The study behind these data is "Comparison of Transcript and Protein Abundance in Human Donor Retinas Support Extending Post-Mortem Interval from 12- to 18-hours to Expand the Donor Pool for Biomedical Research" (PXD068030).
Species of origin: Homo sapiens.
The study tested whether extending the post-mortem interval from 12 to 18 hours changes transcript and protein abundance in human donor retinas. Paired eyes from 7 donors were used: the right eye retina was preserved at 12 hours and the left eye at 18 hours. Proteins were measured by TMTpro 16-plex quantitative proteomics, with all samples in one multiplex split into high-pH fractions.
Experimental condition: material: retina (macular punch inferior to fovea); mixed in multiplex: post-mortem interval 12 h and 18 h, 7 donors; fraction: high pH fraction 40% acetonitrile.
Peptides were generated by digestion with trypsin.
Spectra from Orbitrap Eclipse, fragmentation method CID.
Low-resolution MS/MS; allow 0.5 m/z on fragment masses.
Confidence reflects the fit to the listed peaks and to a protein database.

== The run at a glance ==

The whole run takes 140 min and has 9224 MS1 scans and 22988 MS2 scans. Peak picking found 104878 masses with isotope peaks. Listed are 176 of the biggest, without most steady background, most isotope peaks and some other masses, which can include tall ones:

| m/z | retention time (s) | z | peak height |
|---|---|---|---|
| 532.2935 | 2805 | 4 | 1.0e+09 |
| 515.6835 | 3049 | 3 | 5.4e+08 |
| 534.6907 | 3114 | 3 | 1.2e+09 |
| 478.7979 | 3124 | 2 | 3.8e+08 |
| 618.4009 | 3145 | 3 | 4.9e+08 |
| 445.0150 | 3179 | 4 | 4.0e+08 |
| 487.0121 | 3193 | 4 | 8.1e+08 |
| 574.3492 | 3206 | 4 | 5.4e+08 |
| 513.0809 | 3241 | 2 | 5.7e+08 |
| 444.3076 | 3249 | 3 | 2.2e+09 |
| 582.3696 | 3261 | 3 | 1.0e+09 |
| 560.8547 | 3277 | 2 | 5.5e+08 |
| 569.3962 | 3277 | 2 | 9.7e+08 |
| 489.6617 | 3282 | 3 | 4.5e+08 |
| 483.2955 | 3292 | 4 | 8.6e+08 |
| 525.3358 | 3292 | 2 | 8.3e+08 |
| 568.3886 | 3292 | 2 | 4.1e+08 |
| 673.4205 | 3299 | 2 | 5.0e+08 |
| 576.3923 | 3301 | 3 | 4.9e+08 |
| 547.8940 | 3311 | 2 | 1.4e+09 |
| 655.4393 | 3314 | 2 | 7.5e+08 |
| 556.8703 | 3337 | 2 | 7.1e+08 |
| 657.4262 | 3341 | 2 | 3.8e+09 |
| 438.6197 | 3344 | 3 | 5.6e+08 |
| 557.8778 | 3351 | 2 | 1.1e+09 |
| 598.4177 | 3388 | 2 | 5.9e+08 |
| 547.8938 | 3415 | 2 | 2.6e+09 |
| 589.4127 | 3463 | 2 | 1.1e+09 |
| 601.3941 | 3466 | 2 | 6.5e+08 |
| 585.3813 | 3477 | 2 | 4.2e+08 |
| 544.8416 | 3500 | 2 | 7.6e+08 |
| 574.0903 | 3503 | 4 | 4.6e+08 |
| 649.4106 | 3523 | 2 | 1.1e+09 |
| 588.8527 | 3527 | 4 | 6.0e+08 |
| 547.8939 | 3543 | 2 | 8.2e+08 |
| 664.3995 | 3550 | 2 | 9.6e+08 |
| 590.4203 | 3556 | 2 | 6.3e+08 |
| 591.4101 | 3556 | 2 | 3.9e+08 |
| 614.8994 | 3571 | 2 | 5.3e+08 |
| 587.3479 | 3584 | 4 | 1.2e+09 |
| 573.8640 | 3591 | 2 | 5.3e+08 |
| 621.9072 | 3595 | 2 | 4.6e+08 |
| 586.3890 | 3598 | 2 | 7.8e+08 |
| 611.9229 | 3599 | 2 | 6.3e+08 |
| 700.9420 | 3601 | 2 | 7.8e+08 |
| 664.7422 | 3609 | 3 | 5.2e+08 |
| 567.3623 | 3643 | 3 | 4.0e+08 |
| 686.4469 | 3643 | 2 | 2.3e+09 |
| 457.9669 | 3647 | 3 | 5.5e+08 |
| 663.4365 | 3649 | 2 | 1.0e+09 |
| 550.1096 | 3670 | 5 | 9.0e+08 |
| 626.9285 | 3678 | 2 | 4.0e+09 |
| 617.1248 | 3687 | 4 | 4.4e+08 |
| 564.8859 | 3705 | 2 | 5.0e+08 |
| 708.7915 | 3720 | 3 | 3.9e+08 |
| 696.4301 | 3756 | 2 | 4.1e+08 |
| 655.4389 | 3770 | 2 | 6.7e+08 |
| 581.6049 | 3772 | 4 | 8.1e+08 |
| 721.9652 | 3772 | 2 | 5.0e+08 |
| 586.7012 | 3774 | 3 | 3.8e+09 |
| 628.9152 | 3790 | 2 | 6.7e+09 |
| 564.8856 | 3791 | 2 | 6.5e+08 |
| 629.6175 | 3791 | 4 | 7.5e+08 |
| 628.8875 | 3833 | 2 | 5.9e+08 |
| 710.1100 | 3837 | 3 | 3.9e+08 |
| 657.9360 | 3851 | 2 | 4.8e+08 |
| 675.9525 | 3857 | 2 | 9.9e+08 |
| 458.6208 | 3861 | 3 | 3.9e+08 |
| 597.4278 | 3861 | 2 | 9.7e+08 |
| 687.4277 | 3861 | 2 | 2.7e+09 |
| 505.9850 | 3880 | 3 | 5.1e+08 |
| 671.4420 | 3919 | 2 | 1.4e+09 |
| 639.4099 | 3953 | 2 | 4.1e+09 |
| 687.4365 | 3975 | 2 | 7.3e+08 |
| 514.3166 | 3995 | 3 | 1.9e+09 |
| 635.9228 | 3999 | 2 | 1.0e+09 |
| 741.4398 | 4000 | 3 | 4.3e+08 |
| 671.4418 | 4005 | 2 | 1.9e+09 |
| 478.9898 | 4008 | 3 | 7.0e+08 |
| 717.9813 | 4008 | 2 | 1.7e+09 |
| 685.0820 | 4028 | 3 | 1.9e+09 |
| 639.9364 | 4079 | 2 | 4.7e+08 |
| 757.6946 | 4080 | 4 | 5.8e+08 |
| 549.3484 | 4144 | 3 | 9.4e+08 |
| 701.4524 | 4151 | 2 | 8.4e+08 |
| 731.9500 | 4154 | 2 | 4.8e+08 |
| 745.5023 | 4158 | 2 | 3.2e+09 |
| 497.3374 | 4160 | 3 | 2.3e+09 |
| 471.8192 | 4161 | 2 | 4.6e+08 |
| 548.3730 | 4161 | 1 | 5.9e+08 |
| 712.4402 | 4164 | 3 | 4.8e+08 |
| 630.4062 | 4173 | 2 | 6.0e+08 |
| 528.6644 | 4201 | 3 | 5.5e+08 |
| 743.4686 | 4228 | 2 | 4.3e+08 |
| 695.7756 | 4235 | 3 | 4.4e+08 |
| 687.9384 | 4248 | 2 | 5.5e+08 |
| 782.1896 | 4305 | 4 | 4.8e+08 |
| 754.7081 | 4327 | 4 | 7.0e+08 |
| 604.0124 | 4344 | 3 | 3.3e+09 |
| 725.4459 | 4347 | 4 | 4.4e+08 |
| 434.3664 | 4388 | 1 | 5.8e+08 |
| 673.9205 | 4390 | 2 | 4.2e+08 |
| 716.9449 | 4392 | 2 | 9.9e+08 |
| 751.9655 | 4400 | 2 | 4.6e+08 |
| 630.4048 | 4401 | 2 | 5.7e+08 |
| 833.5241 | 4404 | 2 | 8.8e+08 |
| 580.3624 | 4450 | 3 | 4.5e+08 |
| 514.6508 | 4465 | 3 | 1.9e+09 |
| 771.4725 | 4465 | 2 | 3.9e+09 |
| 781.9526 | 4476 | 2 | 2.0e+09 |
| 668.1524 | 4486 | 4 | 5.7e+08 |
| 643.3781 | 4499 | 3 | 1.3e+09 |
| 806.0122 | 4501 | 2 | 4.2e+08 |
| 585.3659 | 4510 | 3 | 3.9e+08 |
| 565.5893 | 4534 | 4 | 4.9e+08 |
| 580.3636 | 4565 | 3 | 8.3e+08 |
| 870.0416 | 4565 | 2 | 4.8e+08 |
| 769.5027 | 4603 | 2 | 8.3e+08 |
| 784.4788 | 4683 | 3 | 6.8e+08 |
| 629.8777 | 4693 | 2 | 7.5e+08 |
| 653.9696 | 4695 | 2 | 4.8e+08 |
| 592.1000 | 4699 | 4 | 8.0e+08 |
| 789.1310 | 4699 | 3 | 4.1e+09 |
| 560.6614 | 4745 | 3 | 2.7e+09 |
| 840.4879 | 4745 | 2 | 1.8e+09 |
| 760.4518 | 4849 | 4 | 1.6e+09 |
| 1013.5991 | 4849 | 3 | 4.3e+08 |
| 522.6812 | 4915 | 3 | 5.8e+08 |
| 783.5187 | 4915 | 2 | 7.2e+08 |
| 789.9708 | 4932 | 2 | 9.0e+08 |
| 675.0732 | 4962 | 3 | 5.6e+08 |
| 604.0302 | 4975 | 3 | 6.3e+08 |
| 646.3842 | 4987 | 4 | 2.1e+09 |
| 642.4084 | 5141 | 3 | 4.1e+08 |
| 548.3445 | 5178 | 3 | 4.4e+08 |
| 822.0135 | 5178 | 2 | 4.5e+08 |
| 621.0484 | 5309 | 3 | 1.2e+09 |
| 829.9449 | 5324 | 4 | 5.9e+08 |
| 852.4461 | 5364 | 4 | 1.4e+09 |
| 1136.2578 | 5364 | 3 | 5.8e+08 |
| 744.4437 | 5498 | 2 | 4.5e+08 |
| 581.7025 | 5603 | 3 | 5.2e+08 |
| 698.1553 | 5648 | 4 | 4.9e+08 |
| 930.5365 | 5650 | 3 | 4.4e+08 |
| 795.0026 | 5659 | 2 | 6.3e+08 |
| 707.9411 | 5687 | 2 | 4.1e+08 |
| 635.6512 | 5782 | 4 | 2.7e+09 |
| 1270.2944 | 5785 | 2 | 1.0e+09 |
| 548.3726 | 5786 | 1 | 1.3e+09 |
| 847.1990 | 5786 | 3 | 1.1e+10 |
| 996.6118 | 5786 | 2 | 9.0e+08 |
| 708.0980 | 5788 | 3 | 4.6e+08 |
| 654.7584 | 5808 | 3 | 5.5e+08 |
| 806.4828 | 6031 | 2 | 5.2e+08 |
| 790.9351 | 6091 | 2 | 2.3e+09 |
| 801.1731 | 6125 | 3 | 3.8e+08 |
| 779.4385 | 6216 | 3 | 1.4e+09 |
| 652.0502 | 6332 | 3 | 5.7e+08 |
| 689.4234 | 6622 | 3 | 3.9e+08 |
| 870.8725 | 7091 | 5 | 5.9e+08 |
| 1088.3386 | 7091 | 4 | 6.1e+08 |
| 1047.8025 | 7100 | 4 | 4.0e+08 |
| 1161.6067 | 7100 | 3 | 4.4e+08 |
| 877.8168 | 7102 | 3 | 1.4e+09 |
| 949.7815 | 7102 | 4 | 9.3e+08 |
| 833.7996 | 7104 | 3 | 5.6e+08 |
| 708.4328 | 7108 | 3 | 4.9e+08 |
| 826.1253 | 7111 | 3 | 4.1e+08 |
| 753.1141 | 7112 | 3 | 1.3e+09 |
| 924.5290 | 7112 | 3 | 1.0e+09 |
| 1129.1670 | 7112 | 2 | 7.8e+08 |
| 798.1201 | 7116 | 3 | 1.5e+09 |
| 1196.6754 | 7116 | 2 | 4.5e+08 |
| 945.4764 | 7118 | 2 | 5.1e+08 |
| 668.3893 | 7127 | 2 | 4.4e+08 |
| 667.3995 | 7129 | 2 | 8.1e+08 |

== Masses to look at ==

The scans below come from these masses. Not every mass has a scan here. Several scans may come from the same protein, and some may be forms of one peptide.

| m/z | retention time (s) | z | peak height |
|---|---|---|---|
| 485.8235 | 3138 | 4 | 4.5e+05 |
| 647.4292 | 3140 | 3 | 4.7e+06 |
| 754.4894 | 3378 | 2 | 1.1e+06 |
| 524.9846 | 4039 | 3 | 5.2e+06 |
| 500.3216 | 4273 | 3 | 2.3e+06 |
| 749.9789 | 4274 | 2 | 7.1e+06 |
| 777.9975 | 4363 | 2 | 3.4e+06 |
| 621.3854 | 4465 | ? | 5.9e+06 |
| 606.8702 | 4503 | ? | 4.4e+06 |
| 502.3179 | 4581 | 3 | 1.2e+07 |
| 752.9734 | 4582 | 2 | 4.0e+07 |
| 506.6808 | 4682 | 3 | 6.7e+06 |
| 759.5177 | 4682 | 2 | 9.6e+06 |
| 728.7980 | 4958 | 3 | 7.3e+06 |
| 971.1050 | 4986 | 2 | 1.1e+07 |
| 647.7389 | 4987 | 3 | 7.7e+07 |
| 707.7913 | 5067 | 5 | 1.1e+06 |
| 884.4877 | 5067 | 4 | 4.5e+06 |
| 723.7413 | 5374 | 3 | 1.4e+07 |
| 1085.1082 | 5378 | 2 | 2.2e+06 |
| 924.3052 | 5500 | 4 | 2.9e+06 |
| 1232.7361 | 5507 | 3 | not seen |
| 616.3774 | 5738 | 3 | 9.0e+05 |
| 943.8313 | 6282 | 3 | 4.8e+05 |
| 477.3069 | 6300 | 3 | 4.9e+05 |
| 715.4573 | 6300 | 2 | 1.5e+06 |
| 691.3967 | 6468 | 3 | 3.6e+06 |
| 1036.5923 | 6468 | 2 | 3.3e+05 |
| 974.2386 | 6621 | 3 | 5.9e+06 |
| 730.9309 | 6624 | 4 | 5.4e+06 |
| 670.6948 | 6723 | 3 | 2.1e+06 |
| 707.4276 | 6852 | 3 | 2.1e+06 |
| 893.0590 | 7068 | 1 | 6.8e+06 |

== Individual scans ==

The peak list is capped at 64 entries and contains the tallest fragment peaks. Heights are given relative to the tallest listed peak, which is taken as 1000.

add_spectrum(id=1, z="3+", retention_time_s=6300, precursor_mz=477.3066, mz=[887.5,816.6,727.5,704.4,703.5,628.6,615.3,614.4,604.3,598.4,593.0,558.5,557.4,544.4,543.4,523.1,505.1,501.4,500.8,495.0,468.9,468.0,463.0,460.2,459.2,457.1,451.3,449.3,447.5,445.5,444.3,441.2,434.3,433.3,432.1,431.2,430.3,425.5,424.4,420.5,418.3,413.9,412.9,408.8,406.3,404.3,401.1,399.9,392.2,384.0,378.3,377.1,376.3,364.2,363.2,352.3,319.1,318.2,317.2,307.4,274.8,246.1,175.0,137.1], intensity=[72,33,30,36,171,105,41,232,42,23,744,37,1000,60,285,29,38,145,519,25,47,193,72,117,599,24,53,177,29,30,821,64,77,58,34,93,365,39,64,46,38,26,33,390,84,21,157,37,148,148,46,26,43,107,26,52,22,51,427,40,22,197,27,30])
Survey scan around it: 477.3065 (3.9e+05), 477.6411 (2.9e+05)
Peak annotations: 175.0 = y1 +R; 246.1 = y2 +A; 317.2 = y3 +A; 430.3 = y4 +L; 543.4 = y5 +L; 614.4 = y6 +A; 727.5 = y7 +L; 364.2 = y7++; 418.3 = b1 +[+304.2071]-L; 604.3 = b3 +GE; 703.5 = b4 +V; 816.6 = b5 +L; 408.8 = b5++; 887.5 = b6 +A; 444.3 = b6++; 500.8 = b7++ +L; 557.4 = b8++ +L; 593.0 = b9++ +A; 628.6 = b10++ +A; 431.2 = y4 M+1; 544.4 = y5 M+1; 615.3 = y6 M+1; 704.4 = b4 M+1
Suggested sequence: [+304.2071]-LGEVLALLAAR - firm, 99%
Source protein: Paraneoplastic antigen-like protein 8B (PNMA8B, Q9ULN7)

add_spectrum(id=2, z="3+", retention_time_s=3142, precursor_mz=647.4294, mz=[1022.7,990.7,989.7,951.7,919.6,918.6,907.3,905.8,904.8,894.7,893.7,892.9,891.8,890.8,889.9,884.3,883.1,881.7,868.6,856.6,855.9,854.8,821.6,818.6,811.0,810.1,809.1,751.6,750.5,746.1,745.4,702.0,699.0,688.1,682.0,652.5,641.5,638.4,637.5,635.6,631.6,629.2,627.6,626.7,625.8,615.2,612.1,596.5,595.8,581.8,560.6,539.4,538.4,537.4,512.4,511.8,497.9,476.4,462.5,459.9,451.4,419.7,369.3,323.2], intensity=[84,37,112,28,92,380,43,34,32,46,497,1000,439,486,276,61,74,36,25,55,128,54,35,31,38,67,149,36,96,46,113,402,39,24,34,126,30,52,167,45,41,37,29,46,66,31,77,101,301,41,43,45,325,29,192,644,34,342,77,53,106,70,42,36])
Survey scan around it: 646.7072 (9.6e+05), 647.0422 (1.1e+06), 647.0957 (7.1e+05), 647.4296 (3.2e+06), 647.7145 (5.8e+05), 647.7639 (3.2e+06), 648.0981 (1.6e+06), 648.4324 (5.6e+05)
Peak annotations: 451.4 = y1 +K[+304.2071]; 538.4 = y2 +S; 637.5 = y3 +V; 750.5 = y4 +L; 918.6 = y6 +PA; 459.9 = y6++; 989.7 = y7 +A; 369.3 = b1++ +[+304.2071]-K[+304.2071]; 951.7 = b3 +TI; 476.4 = b3++; 1022.7 = b4 +A; 511.8 = b4++; 560.6 = b5++ +P; 595.8 = b6++ +A; 652.5 = b7++ +L; 702.0 = b8++ +V; 745.4 = b9++ +S; 539.4 = y2 M+1; 638.4 = y3 M+1; 751.6 = y4 M+1; 919.6 = y6 M+1; 990.7 = y7 M+1
Suggested sequence: [+304.2071]-K[+304.2071]TIAPALVSK[+304.2071] - firm, 99%
Source protein: Alpha-enolase (ENO1, P06733)

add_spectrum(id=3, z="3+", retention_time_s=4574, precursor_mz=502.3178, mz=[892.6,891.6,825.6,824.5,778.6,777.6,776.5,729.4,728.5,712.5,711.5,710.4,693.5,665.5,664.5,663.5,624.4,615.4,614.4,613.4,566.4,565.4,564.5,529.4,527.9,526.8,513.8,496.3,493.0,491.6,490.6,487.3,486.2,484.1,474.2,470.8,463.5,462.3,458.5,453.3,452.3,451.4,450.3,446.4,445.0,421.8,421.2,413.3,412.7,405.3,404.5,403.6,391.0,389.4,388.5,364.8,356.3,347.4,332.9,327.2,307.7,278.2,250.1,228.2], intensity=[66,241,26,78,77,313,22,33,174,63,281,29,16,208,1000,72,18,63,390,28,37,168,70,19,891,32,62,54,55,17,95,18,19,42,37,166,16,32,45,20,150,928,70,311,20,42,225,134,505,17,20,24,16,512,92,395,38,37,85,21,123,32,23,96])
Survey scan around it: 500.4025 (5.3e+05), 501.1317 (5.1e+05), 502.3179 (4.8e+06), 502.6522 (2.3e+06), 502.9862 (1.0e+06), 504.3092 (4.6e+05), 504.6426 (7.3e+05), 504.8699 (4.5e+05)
Peak annotations: 451.4 = y1 +K[+304.2071]; 614.4 = y2 +Y; 307.7 = y2++; 728.5 = y3 +N; 364.8 = y3++; 421.2 = y4++ +L; 470.8 = y5++ +V; 565.4 = b2 +[+304.2071]-FL; 664.5 = b3 +V; 332.9 = b3++; 777.6 = b4 +L; 389.4 = b4++; 891.6 = b5 +N; 446.4 = b5++; 710.4 = y3-H2O; 711.5 = y3-NH3; 824.5 = y4-NH3; 566.4 = b2 M+1; 615.4 = y2 M+1; 665.5 = b3 M+1; 712.5 = y3-NH3 M+1; 729.4 = y3 M+1; 778.6 = b4 M+1; 825.6 = y4-NH3 M+1; 892.6 = b5 M+1
Suggested sequence: [+304.2071]-FLVLNYK[+304.2071] - firm, 99%
Source protein: Prostaglandin reductase 2 (PTGR2, Q8N8N7)

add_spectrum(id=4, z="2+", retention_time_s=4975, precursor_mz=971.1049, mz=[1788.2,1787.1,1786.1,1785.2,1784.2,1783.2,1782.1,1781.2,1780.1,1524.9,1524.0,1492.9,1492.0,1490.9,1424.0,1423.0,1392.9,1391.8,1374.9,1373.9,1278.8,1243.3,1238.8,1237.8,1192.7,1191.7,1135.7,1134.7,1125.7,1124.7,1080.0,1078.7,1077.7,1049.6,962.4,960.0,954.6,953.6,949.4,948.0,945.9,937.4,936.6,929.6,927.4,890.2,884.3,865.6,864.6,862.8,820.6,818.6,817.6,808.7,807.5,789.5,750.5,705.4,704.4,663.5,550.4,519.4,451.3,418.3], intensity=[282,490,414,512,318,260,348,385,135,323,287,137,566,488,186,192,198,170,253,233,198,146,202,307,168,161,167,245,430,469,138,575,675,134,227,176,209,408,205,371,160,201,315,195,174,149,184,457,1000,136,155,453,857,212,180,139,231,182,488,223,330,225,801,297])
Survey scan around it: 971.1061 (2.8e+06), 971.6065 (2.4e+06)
Peak annotations: 451.3 = y1 +K[+304.2071]; 550.4 = y2 +V; 663.5 = y3 +I; 750.5 = y4 +S; 807.5 = y5 +G; 864.6 = y6 +G; 1124.7 = y8 +FL; 1237.8 = y9 +L; 1423.0 = y11 +GQ; 1524.0 = y12 +T; 418.3 = b1 +[+304.2071]-L; 519.4 = b2 +T; 704.4 = b4 +GQ; 817.6 = b5 +L; 1077.7 = b7 +FL; 1134.7 = b8 +G; 1191.7 = b9 +G; 1278.8 = b10 +S; 1391.8 = b11 +I; 1490.9 = b12 +V; 1373.9 = b11-H2O; 1374.9 = b11-NH3; 789.5 = a5 or y5-H2O; 962.4 = parent-H2O++; 705.4 = b4 M+1; 818.6 = b5 M+1; 865.6 = y6 M+1; 1078.7 = b7 M+1; 1135.7 = b8 M+1; 1238.8 = y9 M+1; 1424.0 = y11 M+1; 1492.0 = b12 M+1; 1524.9 = y12 M+1
Suggested sequence: [+304.2071]-LTGQLFLGGSIVK[+304.2071] - firm, 99%
Source protein: Methanethiol oxidase (SELENBP1, Q13228)

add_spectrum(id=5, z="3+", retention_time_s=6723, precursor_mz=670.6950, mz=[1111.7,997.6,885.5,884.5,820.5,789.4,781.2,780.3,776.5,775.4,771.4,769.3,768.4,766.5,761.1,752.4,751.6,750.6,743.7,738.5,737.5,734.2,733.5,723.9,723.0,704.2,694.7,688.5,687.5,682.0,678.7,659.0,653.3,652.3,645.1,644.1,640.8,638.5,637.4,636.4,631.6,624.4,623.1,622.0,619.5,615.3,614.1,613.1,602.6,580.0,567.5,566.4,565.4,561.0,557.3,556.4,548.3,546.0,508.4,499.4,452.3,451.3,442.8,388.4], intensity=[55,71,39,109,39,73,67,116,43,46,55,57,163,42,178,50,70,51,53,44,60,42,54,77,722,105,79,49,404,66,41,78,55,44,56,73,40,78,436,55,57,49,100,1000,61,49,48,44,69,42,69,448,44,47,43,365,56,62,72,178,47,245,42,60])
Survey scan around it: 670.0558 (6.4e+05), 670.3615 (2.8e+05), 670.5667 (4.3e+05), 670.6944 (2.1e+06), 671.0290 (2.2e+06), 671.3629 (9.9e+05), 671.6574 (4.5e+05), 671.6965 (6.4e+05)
Peak annotations: 451.3 = y1 +K[+304.2071]; 566.4 = y2 +D; 637.4 = y3 +A; 768.4 = y4 +M; 737.5 = b4; 884.5 = b5 +F; 997.6 = b6 +L; 499.4 = b6++; 1111.7 = b7 +N; 556.4 = b7++; 622.0 = b8++ +M; 687.5 = b9++ +M; 723.0 = b10++ +A; 780.3 = b11++ +D; 452.3 = y1 M+1; 567.5 = y2 M+1; 769.3 = y4 M+1; 885.5 = b5 M+1
Suggested sequence: [+304.2071]-VFDAFLNMMADK[+304.2071] - firm, 99%
Source protein: Phosphatidylinositol 4-kinase alpha (PI4KA, P42356)

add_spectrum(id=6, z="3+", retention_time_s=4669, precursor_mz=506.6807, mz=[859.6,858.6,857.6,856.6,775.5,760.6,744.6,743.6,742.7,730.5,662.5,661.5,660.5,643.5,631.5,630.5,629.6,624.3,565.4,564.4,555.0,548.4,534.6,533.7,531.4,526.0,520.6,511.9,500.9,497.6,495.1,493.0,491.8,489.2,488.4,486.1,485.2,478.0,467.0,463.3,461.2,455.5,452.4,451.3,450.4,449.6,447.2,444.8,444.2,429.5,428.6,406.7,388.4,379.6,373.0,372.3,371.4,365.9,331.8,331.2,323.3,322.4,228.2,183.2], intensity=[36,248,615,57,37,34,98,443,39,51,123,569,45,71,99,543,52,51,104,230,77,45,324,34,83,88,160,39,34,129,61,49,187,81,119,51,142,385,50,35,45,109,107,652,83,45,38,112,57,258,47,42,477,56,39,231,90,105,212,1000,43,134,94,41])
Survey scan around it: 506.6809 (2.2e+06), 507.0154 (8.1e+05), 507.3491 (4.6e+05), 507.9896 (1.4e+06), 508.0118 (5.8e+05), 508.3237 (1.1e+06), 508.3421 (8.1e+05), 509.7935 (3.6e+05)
Peak annotations: 451.3 = y1 +K[+304.2071]; 564.4 = y2 +I; 661.5 = y3 +P; 331.2 = y3++; 775.5 = y4 +N; 388.4 = y4++; 444.8 = y5++ +L; 531.4 = b2 +[+304.2071]-LL; 630.5 = b3 +V; 743.6 = b4 +L; 372.3 = b4++; 857.6 = b5 +N; 429.5 = b5++; 478.0 = b6++ +P; 534.6 = b7++ +I; 643.5 = y3-H2O; 452.4 = y1 M+1; 565.4 = y2 M+1; 631.5 = b3 M+1; 662.5 = y3 M+1; 744.6 = b4 M+1; 858.6 = b5 M+1
Suggested sequence: [+304.2071]-LLVLNPIK[+304.2071] - firm, 99%
Source protein: Serine/threonine-protein kinase MARK1 (MARK1, Q9P0L2)

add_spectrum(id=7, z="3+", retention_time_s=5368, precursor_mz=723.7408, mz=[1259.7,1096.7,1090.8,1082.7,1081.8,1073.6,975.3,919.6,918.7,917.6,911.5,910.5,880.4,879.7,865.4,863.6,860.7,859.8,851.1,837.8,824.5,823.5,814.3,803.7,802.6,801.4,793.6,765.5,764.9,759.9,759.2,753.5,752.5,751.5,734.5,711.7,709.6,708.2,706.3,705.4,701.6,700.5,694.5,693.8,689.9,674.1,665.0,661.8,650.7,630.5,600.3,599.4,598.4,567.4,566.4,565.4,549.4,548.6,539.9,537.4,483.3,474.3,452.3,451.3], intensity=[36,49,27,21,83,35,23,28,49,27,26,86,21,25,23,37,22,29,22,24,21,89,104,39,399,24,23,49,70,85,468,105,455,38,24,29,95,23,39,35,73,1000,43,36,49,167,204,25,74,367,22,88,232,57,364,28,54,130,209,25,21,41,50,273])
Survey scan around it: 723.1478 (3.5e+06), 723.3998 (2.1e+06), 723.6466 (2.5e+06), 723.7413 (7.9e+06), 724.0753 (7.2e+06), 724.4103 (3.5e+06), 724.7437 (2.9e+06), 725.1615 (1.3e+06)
Peak annotations: 451.3 = y1 +K[+304.2071]; 566.4 = y2 +D; 752.5 = y3 +W; 823.5 = y4 +A; 910.5 = y5 +S; 1073.6 = y6 +Y; 537.4 = y6++; 694.5 = b3 +[+304.2071]-LYI; 1096.7 = b7; 548.6 = b7++; 1259.7 = b8 +Y; 630.5 = b8++; 674.1 = b9++ +S; 709.6 = b10++ +A; 802.6 = b11++ +W; 734.5 = y3-H2O; 539.9 = b7-H2O++; 665.0 = b9-H2O++; 700.5 = b10-H2O++; 452.3 = y1 M+1; 567.4 = y2 M+1; 753.5 = y3 M+1; 824.5 = y4 M+1; 911.5 = y5 M+1
Suggested sequence: [+304.2071]-LYITTSLYSAWDK[+304.2071] - firm, 99%
Source protein: Methanethiol oxidase (SELENBP1, Q13228)

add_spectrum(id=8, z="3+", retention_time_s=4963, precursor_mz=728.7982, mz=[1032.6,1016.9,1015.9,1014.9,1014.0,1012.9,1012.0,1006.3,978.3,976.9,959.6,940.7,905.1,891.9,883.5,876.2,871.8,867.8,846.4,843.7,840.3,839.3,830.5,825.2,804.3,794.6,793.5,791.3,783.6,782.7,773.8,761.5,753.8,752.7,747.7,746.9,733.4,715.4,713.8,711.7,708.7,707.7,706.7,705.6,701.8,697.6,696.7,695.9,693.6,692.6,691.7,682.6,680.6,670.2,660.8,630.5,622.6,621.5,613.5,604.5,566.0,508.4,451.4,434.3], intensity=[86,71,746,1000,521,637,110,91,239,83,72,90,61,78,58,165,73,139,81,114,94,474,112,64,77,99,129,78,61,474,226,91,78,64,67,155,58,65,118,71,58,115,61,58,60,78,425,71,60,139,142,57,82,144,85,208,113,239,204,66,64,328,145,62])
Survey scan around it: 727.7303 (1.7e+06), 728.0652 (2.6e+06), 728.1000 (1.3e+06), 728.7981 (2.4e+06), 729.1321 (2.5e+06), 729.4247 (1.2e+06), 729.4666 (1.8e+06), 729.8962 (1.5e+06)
Peak annotations: 451.4 = y1 +K[+304.2071]; 508.4 = y2 +G; 621.5 = y3 +I; 793.5 = y5 +TA; 613.5 = y6++ +K[+304.2071]; 670.2 = y7++ +L; 876.2 = y11++; 733.4 = b4; 846.4 = b5 +L; 959.6 = b6 +L; 696.7 = b7++ +K[+304.2071]; 746.9 = b8++ +T; 782.7 = b9++ +A; 839.3 = b10++ +I; 867.8 = b11++ +G; 773.8 = b9-H2O++; 622.6 = y3 M+1
Suggested sequence: [+304.2071]-EGLELLK[+304.2071]TAIGK[+304.2071] - firm, 99%
Source protein: Alpha-enolase (ENO1, P06733)

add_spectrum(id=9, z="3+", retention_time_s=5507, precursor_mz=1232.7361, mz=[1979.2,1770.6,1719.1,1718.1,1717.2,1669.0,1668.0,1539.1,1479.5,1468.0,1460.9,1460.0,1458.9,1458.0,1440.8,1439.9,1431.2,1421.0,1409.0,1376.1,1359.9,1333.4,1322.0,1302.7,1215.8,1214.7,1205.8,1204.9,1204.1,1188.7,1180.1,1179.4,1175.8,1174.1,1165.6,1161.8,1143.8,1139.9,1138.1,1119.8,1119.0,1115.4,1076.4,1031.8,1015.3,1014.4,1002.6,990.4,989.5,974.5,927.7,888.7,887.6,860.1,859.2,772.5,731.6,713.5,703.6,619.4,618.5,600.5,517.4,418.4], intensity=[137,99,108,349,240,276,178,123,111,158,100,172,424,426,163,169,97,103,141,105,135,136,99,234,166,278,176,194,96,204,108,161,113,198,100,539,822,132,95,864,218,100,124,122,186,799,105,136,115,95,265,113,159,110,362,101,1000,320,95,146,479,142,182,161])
Peak annotations: 618.5 = y6++; 1717.2 = y11; 859.2 = y11++; 1014.4 = y14++ +PN[+0.9840]V; 1119.8 = y16++ +PL; 887.6 = b5; 974.5 = b6 +S; 1031.8 = b7 +G; 1458.0 = b11; 1668.0 = b13 +PL; 1979.2 = b16 +PN[+0.9840]V; 990.4 = b16++; 1174.1 = b20++; 1539.1 = b24++; 1439.9 = b11-H2O; 888.7 = b5 M+1; 1440.8 = b11-H2O M+1; 1458.9 = b11 M+1
Suggested sequence: [+304.2071]-NLLEISGPETVPLPN[+0.9840]VPSIALPSK[+304.2071]PAK[+304.2071] with an M+1 precursor - tentative, 55% / [+304.2071]-NLLEISGPETVPLPNVPSIALPSK[+304.2071]PAK[+304.2071] with an M+2 precursor - speculative, 15% / [+304.2071]-N[+0.9840]LLEISGPETVPLPNVPSIALPSK[+304.2071]PAK[+304.2071] with an M+1 precursor - speculative, 15%
Source protein: Charged multivesicular body protein 4b (CHMP4B, Q9H444)

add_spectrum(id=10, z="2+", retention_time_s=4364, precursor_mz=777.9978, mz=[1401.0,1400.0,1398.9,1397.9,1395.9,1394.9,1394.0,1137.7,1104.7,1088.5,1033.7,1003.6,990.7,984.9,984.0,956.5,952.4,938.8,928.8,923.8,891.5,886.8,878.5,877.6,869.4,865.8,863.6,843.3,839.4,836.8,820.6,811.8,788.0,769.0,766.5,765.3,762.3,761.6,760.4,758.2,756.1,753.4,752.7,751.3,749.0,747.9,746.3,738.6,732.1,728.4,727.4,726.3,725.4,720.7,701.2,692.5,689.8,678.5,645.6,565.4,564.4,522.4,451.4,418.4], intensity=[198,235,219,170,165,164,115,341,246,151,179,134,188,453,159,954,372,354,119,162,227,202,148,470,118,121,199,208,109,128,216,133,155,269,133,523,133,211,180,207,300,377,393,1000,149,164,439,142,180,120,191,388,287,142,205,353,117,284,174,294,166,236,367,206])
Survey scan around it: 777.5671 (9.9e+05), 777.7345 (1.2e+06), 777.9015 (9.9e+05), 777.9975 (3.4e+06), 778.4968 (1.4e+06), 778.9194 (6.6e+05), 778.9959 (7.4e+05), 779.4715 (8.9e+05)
Peak annotations: 451.4 = y1 +K[+304.2071]; 522.4 = y2 +A; 692.5 = y4 +GL; 820.6 = y5 +Q; 877.6 = y6 +G; 990.7 = y7 +L; 1137.7 = y8 +F; 418.4 = b1 +[+304.2071]-L; 565.4 = b2 +F; 678.5 = b3 +L; 863.6 = b5 +GQ; 1033.7 = b7 +GL; 1104.7 = b8 +A; 769.0 = parent-H2O++; 878.5 = y6 M+1
Suggested sequence: [+304.2071]-LFLGQGLAK[+304.2071] - firm, 99%
Source protein: Ras GTPase-activating protein 4 (RASA4, O43374) (or a close relative)

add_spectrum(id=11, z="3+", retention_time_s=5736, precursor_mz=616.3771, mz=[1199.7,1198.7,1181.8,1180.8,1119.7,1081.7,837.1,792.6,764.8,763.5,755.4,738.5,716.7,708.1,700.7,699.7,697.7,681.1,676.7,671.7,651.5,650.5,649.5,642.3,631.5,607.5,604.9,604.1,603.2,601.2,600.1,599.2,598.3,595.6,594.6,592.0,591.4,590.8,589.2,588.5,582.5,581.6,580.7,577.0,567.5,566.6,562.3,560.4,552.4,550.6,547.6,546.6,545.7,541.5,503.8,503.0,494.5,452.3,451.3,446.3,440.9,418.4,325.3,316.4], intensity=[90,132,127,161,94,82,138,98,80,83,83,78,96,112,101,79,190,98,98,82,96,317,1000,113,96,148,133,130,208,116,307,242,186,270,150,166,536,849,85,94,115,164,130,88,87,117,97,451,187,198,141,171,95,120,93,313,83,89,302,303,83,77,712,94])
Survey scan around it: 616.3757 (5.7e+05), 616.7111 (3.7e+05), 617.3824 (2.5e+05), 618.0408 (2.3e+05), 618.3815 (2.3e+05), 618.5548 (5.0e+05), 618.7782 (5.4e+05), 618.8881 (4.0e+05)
Peak annotations: 451.3 = y1 +K[+304.2071]; 552.4 = y2 +T; 649.5 = y3 +P; 325.3 = y3++; 418.4 = y5++ +SV; 642.3 = b6; 755.4 = b7 +L; 550.6 = b11++; 1198.7 = b12 +V; 600.1 = b12++; 631.5 = y3-H2O; 738.5 = b7-NH3; 541.5 = b11-H2O++; 590.8 = b12-H2O++; 452.3 = y1 M+1; 650.5 = y3 M+1; 1199.7 = b12 M+1
Suggested sequence: STLLNILSGLSVPTK[+304.2071] - firm, 99%
Source protein: ABC-type organic anion transporter ABCA8 (ABCA8, O94911)

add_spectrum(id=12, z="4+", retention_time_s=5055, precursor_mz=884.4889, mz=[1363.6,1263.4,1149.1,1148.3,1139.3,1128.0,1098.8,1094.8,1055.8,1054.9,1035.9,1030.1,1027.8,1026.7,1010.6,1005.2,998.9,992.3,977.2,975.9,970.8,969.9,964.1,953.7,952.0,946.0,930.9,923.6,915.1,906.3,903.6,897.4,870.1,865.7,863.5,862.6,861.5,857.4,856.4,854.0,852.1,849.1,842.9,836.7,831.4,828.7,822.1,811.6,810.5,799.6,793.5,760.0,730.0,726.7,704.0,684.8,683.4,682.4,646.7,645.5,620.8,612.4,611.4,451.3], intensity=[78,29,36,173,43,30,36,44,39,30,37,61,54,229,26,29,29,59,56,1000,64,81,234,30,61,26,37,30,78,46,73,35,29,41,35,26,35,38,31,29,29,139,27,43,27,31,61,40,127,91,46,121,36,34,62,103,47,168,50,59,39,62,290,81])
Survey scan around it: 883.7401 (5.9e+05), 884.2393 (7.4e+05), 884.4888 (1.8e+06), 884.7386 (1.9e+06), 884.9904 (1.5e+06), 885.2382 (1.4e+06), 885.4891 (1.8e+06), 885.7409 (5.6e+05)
Peak annotations: 451.3 = y1 +K[+304.2071]; 611.4 = y2 +C[+57.0215]; 682.4 = y3 +A; 810.5 = y4 +Q; 923.6 = y5 +L; 1010.6 = y6 +S; 849.1 = b9++; 1026.7 = b12++ +NQI; 1098.8 = b14++ +GS; 1148.3 = b15++ +V; 1263.4 = b17++ +TE; 975.9 = b21+++; 969.9 = y15++ or b11++; 612.4 = y2 M+1; 683.4 = y3 M+1; 811.6 = y4 M+1
Suggested sequence: [+304.2071]-SC[+57.0215]NC[+57.0215]LLLK[+304.2071]VNQIGSVTESLQAC[+57.0215]K[+304.2071] - firm, 99%
Source protein: Alpha-enolase (ENO1, P06733)

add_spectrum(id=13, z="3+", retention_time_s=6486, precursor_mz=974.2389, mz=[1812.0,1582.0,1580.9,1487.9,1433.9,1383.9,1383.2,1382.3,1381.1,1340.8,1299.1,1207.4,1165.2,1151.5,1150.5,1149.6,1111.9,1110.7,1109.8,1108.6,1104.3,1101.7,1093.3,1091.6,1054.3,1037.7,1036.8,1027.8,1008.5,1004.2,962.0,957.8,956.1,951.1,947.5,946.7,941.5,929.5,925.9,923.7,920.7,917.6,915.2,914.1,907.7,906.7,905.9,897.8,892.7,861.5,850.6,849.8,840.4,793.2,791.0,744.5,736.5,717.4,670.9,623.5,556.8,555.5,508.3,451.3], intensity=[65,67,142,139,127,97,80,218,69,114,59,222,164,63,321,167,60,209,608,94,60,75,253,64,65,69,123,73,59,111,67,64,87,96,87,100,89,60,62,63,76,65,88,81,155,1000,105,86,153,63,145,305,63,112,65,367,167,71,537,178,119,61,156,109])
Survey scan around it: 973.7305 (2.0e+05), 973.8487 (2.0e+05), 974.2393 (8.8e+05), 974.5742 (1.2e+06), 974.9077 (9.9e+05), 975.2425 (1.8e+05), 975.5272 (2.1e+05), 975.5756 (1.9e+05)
Peak annotations: 451.3 = y1 +K[+304.2071]; 508.3 = y2 +G; 623.5 = y3 +D; 736.5 = y4 +L; 1109.8 = y7 +PYL; 555.5 = y7++; 1433.9 = y10 +PNL; 717.4 = y10++; 1580.9 = y11 +F; 791.0 = y11++; 556.8 = b4++; 1340.8 = b6 +LD; 670.9 = b6++; 1487.9 = b7 +F; 744.5 = b7++; 793.2 = b8++ +P; 849.8 = b9++ +N; 1812.0 = b10 +L; 906.7 = b10++; 1036.8 = b12++ +PY; 1093.3 = b13++ +L; 1149.6 = b14++ +L; 1207.4 = b15++ +D; 1091.6 = y7-H2O; 897.8 = b10-H2O++; 1027.8 = b12-H2O++; 1110.7 = y7 M+1; 1582.0 = y11 M+1
Suggested sequence: [+304.2071]-FK[+304.2071]LDLDFPNLPYLLDGK[+304.2071] - firm, 99%
Source protein: Glutathione S-transferase Mu 3 (GSTM3, P21266)

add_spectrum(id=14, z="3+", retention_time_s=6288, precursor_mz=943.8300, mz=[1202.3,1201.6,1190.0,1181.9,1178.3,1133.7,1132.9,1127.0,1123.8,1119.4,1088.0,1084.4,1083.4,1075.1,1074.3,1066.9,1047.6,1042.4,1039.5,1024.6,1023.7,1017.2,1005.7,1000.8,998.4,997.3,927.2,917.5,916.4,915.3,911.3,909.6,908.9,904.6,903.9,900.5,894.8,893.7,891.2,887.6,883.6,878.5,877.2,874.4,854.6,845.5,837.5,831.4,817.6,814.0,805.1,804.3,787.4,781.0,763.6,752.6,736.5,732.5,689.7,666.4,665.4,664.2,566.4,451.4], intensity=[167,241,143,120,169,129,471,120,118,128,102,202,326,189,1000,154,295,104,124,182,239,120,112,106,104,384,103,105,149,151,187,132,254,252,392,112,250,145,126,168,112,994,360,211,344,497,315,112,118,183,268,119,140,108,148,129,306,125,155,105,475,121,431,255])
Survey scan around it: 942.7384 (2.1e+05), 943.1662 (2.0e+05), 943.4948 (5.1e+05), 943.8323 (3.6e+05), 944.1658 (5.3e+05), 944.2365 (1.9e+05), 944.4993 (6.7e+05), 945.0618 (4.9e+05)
Peak annotations: 451.4 = y1 +K[+304.2071]; 566.4 = y2 +D; 665.4 = y3 +V; 736.5 = y4 +A; 837.5 = y5 +T; 1023.7 = y6 +W; 1181.9 = y20++; 787.4 = b4; 874.4 = b5 +S; 752.6 = b12++; 781.0 = b13++ +G; 854.6 = b14++ +F; 903.9 = b15++ +V; 997.3 = b16++ +W; 1047.6 = b17++ +T; 1083.4 = b18++ +A; 1132.9 = b19++ +V; 1190.0 = b20++ +D; 1074.3 = b18-H2O++; 666.4 = y3 M+1; 1024.6 = y6 M+1
Suggested sequence: [+304.2071]-YSTMSPLGSGAFGFVWTAVDK[+304.2071] - firm, 99%
Source protein: PAS domain-containing serine/threonine-protein kinase (PASK, Q96RG2)

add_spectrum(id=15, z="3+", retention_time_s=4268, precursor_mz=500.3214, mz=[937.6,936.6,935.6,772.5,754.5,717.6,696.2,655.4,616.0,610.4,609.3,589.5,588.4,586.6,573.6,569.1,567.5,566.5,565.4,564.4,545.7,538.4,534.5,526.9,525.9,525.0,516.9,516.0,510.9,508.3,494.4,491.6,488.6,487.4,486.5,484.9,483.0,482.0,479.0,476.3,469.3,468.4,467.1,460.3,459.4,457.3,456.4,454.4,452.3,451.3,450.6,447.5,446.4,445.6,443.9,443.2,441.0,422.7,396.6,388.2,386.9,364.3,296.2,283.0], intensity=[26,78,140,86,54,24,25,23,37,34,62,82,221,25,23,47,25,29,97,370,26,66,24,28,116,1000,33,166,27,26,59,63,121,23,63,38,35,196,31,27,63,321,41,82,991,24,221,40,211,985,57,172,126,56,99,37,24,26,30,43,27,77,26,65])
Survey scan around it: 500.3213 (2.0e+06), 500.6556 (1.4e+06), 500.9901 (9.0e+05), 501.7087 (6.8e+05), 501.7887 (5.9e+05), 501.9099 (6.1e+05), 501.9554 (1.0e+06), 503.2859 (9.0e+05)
Peak annotations: 451.3 = y1 +K[+304.2071]; 564.4 = y2 +L; 456.4 = y5++ +PSY; 588.4 = b3 +[+304.2071]-LGL; 772.5 = b5 +PS; 935.6 = b6 +Y; 468.4 = b6++; 525.0 = b7++ +L; 754.5 = b5-H2O; 459.4 = b6-H2O++; 516.0 = b7-H2O++; 452.3 = y1 M+1; 565.4 = y2 M+1; 589.5 = b3 M+1; 936.6 = b6 M+1
Suggested sequence: [+304.2071]-LGLPSYLK[+304.2071] - good, 90%
Source protein: Protein-serine O-palmitoleoyltransferase porcupine (PORCN, Q9H237)

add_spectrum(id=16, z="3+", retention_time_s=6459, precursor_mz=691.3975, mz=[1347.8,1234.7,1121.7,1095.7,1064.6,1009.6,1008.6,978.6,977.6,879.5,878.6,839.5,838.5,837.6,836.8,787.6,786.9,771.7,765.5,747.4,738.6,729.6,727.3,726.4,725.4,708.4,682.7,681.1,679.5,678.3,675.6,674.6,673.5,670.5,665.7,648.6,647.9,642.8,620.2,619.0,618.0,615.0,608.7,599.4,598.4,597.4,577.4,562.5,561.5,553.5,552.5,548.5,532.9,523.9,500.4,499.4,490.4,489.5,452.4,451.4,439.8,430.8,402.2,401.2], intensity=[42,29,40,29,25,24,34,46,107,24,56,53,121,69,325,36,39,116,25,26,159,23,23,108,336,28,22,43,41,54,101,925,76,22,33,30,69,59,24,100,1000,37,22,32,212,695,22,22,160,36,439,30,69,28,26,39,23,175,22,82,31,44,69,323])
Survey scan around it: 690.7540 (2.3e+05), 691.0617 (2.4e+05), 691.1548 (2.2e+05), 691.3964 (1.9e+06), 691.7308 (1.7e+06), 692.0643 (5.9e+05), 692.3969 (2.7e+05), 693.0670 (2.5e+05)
Peak annotations: 401.2 = y3 +PER; 597.4 = y5 +PV; 725.4 = y6 +Q; 838.5 = y7 +L; 1008.6 = y9 +GL; 1095.7 = y10 +S; 548.5 = y10++; 765.5 = b4; 878.6 = b5 +L; 977.6 = b6 +V; 489.5 = b6++; 1064.6 = b7 +S; 1121.7 = b8 +G; 561.5 = b8++; 1234.7 = b9 +L; 618.0 = b9++; 1347.8 = b10 +L; 674.6 = b10++; 738.6 = b11++ +Q; 836.8 = b13++ +PV; 708.4 = y6-NH3; 747.4 = b4-H2O; 552.5 = b8-H2O++; 402.2 = y3 M+1; 598.4 = y5 M+1; 726.4 = y6 M+1; 839.5 = y7 M+1; 879.5 = b5 M+1; 978.6 = b6 M+1; 1009.6 = y9 M+1
Suggested sequence: [+304.2071]-ELMSLVSGLLQPVPER - firm, 99%
Source protein: PAS domain-containing serine/threonine-protein kinase (PASK, Q96RG2)

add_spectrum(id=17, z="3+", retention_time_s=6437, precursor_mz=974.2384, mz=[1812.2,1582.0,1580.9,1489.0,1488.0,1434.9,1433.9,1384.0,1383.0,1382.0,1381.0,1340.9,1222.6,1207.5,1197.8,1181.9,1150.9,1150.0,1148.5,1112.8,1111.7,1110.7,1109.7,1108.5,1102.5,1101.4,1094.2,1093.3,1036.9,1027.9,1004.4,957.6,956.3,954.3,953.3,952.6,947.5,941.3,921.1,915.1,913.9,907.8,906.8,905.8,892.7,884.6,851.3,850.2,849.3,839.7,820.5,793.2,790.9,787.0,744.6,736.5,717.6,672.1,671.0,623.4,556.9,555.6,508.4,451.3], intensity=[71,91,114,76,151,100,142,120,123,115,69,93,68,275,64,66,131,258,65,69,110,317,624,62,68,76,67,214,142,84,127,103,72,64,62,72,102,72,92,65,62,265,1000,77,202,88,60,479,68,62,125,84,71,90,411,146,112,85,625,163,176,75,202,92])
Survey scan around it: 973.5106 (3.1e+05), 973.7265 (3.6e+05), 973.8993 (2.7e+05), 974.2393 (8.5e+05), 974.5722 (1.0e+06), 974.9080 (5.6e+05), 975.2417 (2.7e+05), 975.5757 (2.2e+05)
The same precursor as scan 13. Recurring here: scan 13's y3, y4, y7, y7++, y10, y10++, y11 and y11++.
Peak annotations: 451.3 = y1 +K[+304.2071]; 508.4 = y2 +G; 623.4 = y3 +D; 736.5 = y4 +L; 1109.7 = y7 +PYL; 555.6 = y7++; 1433.9 = y10 +PNL; 717.6 = y10++; 1580.9 = y11 +F; 790.9 = y11++; 884.6 = b2 +[+304.2071]-FK[+304.2071]; 556.9 = b4++ +LD; 1340.9 = b6 +LD; 671.0 = b6++; 1488.0 = b7 +F; 744.6 = b7++; 793.2 = b8++ +P; 850.2 = b9++ +N; 1812.2 = b10 +L; 906.8 = b10++; 1036.9 = b12++ +PY; 1093.3 = b13++ +L; 1150.0 = b14++ +L; 1207.5 = b15++ +D; 839.7 = y12-H2O++; 1197.8 = a5; 1110.7 = y7 M+1; 1434.9 = y10 M+1; 1489.0 = b7 M+1; 1582.0 = y11 M+1
Suggested sequence: [+304.2071]-FK[+304.2071]LDLDFPNLPYLLDGK[+304.2071] - firm, 99%
Source protein: Glutathione S-transferase Mu 3 (GSTM3, P21266)

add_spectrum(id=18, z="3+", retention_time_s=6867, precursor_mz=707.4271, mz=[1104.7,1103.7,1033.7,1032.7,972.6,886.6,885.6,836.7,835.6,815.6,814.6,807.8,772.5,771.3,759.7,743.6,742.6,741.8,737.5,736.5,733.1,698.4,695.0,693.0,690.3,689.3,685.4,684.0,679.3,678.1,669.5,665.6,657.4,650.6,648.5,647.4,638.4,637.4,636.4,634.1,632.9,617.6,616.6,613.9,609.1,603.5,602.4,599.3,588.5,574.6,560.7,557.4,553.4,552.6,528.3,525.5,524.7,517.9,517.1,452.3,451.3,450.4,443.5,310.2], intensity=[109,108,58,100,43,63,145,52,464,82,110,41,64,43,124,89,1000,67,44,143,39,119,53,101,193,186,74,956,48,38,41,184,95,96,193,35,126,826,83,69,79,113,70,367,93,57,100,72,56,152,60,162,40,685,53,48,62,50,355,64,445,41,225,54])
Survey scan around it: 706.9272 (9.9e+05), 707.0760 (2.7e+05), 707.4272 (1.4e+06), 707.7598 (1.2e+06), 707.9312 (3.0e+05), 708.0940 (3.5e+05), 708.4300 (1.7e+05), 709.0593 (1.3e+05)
Peak annotations: 451.3 = y1 +K[+304.2071]; 637.4 = y2 +W; 736.5 = y3 +V; 885.6 = b5; 443.5 = b5++; 557.4 = b7++ +DI; 613.9 = b8++ +I; 657.4 = b9++ +S; 693.0 = b10++ +A; 742.6 = b11++ +V; 835.6 = b12++ +W; 1103.7 = y7-NH3; 528.3 = b2-H2O; 648.5 = b9-H2O++; 684.0 = b10-H2O++; 452.3 = y1 M+1; 638.4 = y2 M+1; 737.5 = y3 M+1; 886.6 = b5 M+1
Suggested sequence: [+304.2071]-IQPLEDIISAVWK[+304.2071] - good, 90%
Source protein: Transcriptional regulator ATRX (ATRX, P46100)

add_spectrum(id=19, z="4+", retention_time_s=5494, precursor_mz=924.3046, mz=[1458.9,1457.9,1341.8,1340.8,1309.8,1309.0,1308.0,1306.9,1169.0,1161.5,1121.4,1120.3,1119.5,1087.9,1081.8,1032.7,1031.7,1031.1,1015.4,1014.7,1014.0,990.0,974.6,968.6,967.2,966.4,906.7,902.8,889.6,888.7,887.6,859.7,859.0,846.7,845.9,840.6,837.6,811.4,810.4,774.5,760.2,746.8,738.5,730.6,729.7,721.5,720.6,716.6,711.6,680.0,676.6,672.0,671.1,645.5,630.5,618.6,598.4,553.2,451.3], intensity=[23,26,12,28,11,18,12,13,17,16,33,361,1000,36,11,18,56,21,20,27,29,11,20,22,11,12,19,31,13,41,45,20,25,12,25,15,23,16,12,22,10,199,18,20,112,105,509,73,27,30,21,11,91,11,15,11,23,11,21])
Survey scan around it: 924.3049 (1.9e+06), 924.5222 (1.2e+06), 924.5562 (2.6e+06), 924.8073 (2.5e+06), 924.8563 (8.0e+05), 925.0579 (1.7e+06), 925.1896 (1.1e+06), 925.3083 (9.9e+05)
Peak annotations: 451.3 = y1 +K[+304.2071]; 1014.0 = y14++; 676.6 = y14+++; 1119.5 = y16++ +PL; 746.8 = y16+++; 774.5 = b4; 887.6 = b5 +I; 974.6 = b6 +S; 1031.7 = b7 +G; 1457.9 = b11; 729.7 = b11++; 1340.8 = b10-H2O; 720.6 = b11-H2O++; 1032.7 = b7 M+1; 1341.8 = b10-H2O M+1; 1458.9 = b11 M+1
Suggested sequence: [+304.2071]-NLLEISGPETVPLPNVPSIALPSK[+304.2071]PAK[+304.2071] - good, 90%
Source protein: Charged multivesicular body protein 4b (CHMP4B, Q9H444)

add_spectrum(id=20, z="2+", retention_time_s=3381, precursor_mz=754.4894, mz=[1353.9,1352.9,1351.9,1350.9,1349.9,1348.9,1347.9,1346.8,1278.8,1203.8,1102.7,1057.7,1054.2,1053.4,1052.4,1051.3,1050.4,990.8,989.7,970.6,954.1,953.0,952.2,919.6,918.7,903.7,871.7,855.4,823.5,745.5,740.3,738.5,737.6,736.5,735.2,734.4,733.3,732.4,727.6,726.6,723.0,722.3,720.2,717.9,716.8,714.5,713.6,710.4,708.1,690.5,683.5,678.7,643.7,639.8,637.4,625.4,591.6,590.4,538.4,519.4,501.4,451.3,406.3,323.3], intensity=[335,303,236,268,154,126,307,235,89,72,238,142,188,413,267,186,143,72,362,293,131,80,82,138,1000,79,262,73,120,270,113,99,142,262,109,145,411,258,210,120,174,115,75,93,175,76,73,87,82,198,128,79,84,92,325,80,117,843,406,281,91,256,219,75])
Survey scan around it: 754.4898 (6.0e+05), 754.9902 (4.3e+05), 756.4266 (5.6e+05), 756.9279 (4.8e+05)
Compared with scan 2, this peptide measures about 432.30 Da lighter. Shared peaks include scan 2's y1, y2, y3, y6 and y7. Shifted by that mass: that scan's b3 to 519.4 (b2 here), b4 to 590.4 (b3 here).
Peak annotations: 451.3 = y1 +K[+304.2071]; 538.4 = y2 +S; 637.4 = y3 +V; 918.7 = y6 +PAL; 989.7 = y7 +A; 1102.7 = y8 +I; 406.3 = b1 +[+304.2071]-T; 519.4 = b2 +I; 590.4 = b3 +A; 871.7 = b6 +PAL; 970.6 = b7 +V; 1057.7 = b8 +S; 501.4 = b2-H2O; 745.5 = parent-H2O++; 591.6 = b3 M+1; 919.6 = y6 M+1; 990.8 = y7 M+1
Suggested sequence: [+304.2071]-TIAPALVSK[+304.2071] - firm, 99%
Source protein: Alpha-enolase (ENO1, P06733)

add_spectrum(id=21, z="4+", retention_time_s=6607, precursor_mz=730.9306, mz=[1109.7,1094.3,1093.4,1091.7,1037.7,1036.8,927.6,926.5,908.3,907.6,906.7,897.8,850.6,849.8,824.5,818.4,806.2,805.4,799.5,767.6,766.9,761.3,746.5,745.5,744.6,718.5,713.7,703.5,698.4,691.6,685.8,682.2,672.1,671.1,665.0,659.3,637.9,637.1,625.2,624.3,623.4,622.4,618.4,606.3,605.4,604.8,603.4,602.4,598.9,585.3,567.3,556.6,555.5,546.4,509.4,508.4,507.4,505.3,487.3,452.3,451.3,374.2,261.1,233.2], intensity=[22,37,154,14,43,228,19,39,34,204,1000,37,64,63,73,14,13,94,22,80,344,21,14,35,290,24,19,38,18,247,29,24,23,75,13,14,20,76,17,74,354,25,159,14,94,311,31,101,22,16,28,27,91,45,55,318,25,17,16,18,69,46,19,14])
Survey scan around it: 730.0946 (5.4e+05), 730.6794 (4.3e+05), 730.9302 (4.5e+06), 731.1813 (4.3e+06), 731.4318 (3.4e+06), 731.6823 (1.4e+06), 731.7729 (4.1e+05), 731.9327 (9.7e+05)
The same neutral mass as scan 17, in a different charge state, but 3 min later. The peaks in common include scan 17's b10++, b12++, b13++, y1, y2, y3, y7 and y7++.
Peak annotations: 451.3 = y1 +K[+304.2071]; 508.4 = y2 +G; 623.4 = y3 +D; 1109.7 = y7; 555.5 = y7++; 671.1 = b6++; 744.6 = b7++ +F; 906.7 = b10++ +PNL; 1036.8 = b12++ +PY; 1093.4 = b13++ +L; 605.4 = y3-H2O; 718.5 = y4-H2O; 509.4 = y2 M+1; 606.3 = y3-H2O M+1; 624.3 = y3 M+1
Suggested sequence: [+304.2071]-FK[+304.2071]LDLDFPNLPYLLDGK[+304.2071] - firm, 99%
Source protein: Glutathione S-transferase Mu 3 (GSTM3, P21266)

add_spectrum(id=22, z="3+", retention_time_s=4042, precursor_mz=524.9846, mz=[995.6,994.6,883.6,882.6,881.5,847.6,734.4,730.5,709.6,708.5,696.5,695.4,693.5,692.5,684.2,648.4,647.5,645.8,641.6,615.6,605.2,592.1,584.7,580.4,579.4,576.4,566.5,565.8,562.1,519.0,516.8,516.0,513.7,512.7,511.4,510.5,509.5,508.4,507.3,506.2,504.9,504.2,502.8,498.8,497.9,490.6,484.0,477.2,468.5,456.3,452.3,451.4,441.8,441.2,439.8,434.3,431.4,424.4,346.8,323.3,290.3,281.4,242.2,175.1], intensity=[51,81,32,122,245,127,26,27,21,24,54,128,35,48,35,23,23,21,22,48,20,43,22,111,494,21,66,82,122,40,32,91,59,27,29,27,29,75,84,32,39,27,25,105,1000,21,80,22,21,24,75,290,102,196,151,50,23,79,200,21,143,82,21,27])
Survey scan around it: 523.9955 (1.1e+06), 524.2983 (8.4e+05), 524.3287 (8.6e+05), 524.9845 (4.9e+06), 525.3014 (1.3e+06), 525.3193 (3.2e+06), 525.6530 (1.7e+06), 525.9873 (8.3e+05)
Peak annotations: 451.4 = y1 +K[+304.2071]; 579.4 = y2 +Q; 290.3 = y2++; 692.5 = y3 +I; 346.8 = y3++; 439.8 = y4++ +W; 695.4 = b3 +[+304.2071]-NLY; 881.5 = b4 +W; 441.2 = b4++; 994.6 = b5 +I; 497.9 = b5++; 562.1 = b6++ +Q; 434.3 = y1-NH3; 452.3 = y1 M+1; 580.4 = y2 M+1; 696.5 = b3 M+1; 882.6 = b4 M+1; 995.6 = b5 M+1
Suggested sequence: [+304.2071]-NLYWIQK[+304.2071] - fair, 80% / [+304.2071]-ARSFDLQK[+304.2071] - speculative, 10%
Source protein: N-acetyltaurine hydrolase (PTER, Q96BW5), if the peptide is right

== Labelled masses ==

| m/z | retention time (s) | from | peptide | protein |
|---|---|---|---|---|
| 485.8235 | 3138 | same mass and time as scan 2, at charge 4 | [+304.2071]-K[+304.2071]TIAPALVSK[+304.2071] | ENO1 |
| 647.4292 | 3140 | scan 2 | [+304.2071]-K[+304.2071]TIAPALVSK[+304.2071] | ENO1 |
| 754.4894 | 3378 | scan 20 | [+304.2071]-TIAPALVSK[+304.2071] | ENO1 |
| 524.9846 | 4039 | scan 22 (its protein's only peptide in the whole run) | [+304.2071]-NLYWIQK[+304.2071] (uncertain) | PTER, if the peptide is right (rests on one peptide) |
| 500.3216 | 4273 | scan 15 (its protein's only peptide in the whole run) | [+304.2071]-LGLPSYLK[+304.2071] | PORCN (rests on one peptide) |
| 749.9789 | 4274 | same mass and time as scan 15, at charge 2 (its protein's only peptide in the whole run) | [+304.2071]-LGLPSYLK[+304.2071] | PORCN (rests on one peptide) |
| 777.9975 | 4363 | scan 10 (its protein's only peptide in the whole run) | [+304.2071]-LFLGQGLAK[+304.2071] | RASA4 (or a close relative) (rests on one peptide) |
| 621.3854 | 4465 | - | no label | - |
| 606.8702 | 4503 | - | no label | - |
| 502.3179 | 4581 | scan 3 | [+304.2071]-FLVLNYK[+304.2071] | PTGR2 |
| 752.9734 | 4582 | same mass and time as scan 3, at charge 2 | [+304.2071]-FLVLNYK[+304.2071] | PTGR2 |
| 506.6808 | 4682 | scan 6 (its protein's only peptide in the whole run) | [+304.2071]-LLVLNPIK[+304.2071] | MARK1 (rests on one peptide) |
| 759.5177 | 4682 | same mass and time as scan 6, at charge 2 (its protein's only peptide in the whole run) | [+304.2071]-LLVLNPIK[+304.2071] | MARK1 (rests on one peptide) |
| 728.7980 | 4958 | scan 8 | [+304.2071]-EGLELLK[+304.2071]TAIGK[+304.2071] | ENO1 |
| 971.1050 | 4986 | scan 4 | [+304.2071]-LTGQLFLGGSIVK[+304.2071] | SELENBP1 |
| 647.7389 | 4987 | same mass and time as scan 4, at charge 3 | [+304.2071]-LTGQLFLGGSIVK[+304.2071] | SELENBP1 |
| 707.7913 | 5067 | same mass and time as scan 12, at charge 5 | [+304.2071]-SC[+57.0215]NC[+57.0215]LLLK[+304.2071]VNQIGSVTESLQAC[+57.0215]K[+304.2071] | ENO1 |
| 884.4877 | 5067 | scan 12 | [+304.2071]-SC[+57.0215]NC[+57.0215]LLLK[+304.2071]VNQIGSVTESLQAC[+57.0215]K[+304.2071] | ENO1 |
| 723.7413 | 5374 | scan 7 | [+304.2071]-LYITTSLYSAWDK[+304.2071] | SELENBP1 |
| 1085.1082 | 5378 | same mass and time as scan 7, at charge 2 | [+304.2071]-LYITTSLYSAWDK[+304.2071] | SELENBP1 |
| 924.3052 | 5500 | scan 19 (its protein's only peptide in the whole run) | [+304.2071]-NLLEISGPETVPLPNVPSIALPSK[+304.2071]PAK[+304.2071] | CHMP4B (rests on one peptide) |
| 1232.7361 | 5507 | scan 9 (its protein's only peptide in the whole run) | [+304.2071]-NLLEISGPETVPLPN[+0.9840]VPSIALPSK[+304.2071]PAK[+304.2071] with an M+1 precursor (uncertain) | CHMP4B (rests on one peptide) |
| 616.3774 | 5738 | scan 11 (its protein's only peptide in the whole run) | STLLNILSGLSVPTK[+304.2071] | ABCA8 (rests on one peptide) |
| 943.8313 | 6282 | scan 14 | [+304.2071]-YSTMSPLGSGAFGFVWTAVDK[+304.2071] | PASK |
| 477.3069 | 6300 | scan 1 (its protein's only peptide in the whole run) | [+304.2071]-LGEVLALLAAR | PNMA8B (rests on one peptide) |
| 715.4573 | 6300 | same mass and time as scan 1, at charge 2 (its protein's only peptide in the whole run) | [+304.2071]-LGEVLALLAAR | PNMA8B (rests on one peptide) |
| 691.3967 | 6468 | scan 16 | [+304.2071]-ELMSLVSGLLQPVPER | PASK |
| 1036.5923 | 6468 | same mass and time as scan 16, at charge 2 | [+304.2071]-ELMSLVSGLLQPVPER | PASK |
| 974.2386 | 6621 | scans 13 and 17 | [+304.2071]-FK[+304.2071]LDLDFPNLPYLLDGK[+304.2071] | GSTM3 |
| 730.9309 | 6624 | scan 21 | [+304.2071]-FK[+304.2071]LDLDFPNLPYLLDGK[+304.2071] | GSTM3 |
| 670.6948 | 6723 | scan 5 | [+304.2071]-VFDAFLNMMADK[+304.2071] | PI4KA |
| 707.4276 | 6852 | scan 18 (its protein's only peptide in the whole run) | [+304.2071]-IQPLEDIISAVWK[+304.2071] | ATRX (rests on one peptide) |
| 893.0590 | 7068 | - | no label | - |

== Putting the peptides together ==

- Scans 2, 8, 12 and 20: 4 peptides of Alpha-enolase (ENO1, P06733). These scans cover residues 71-80, 222-233 and 336-358 of its 434 residues.
- Scans 4 and 7: 2 peptides of Methanethiol oxidase (SELENBP1, Q13228). These scans cover residues 345-357 and 399-411 of its 472 residues.
- Scans 14 and 16: 2 peptides of PAS domain-containing serine/threonine-protein kinase (PASK, Q96RG2). These scans cover residues 999-1019 and 1223-1238 of its 1323 residues.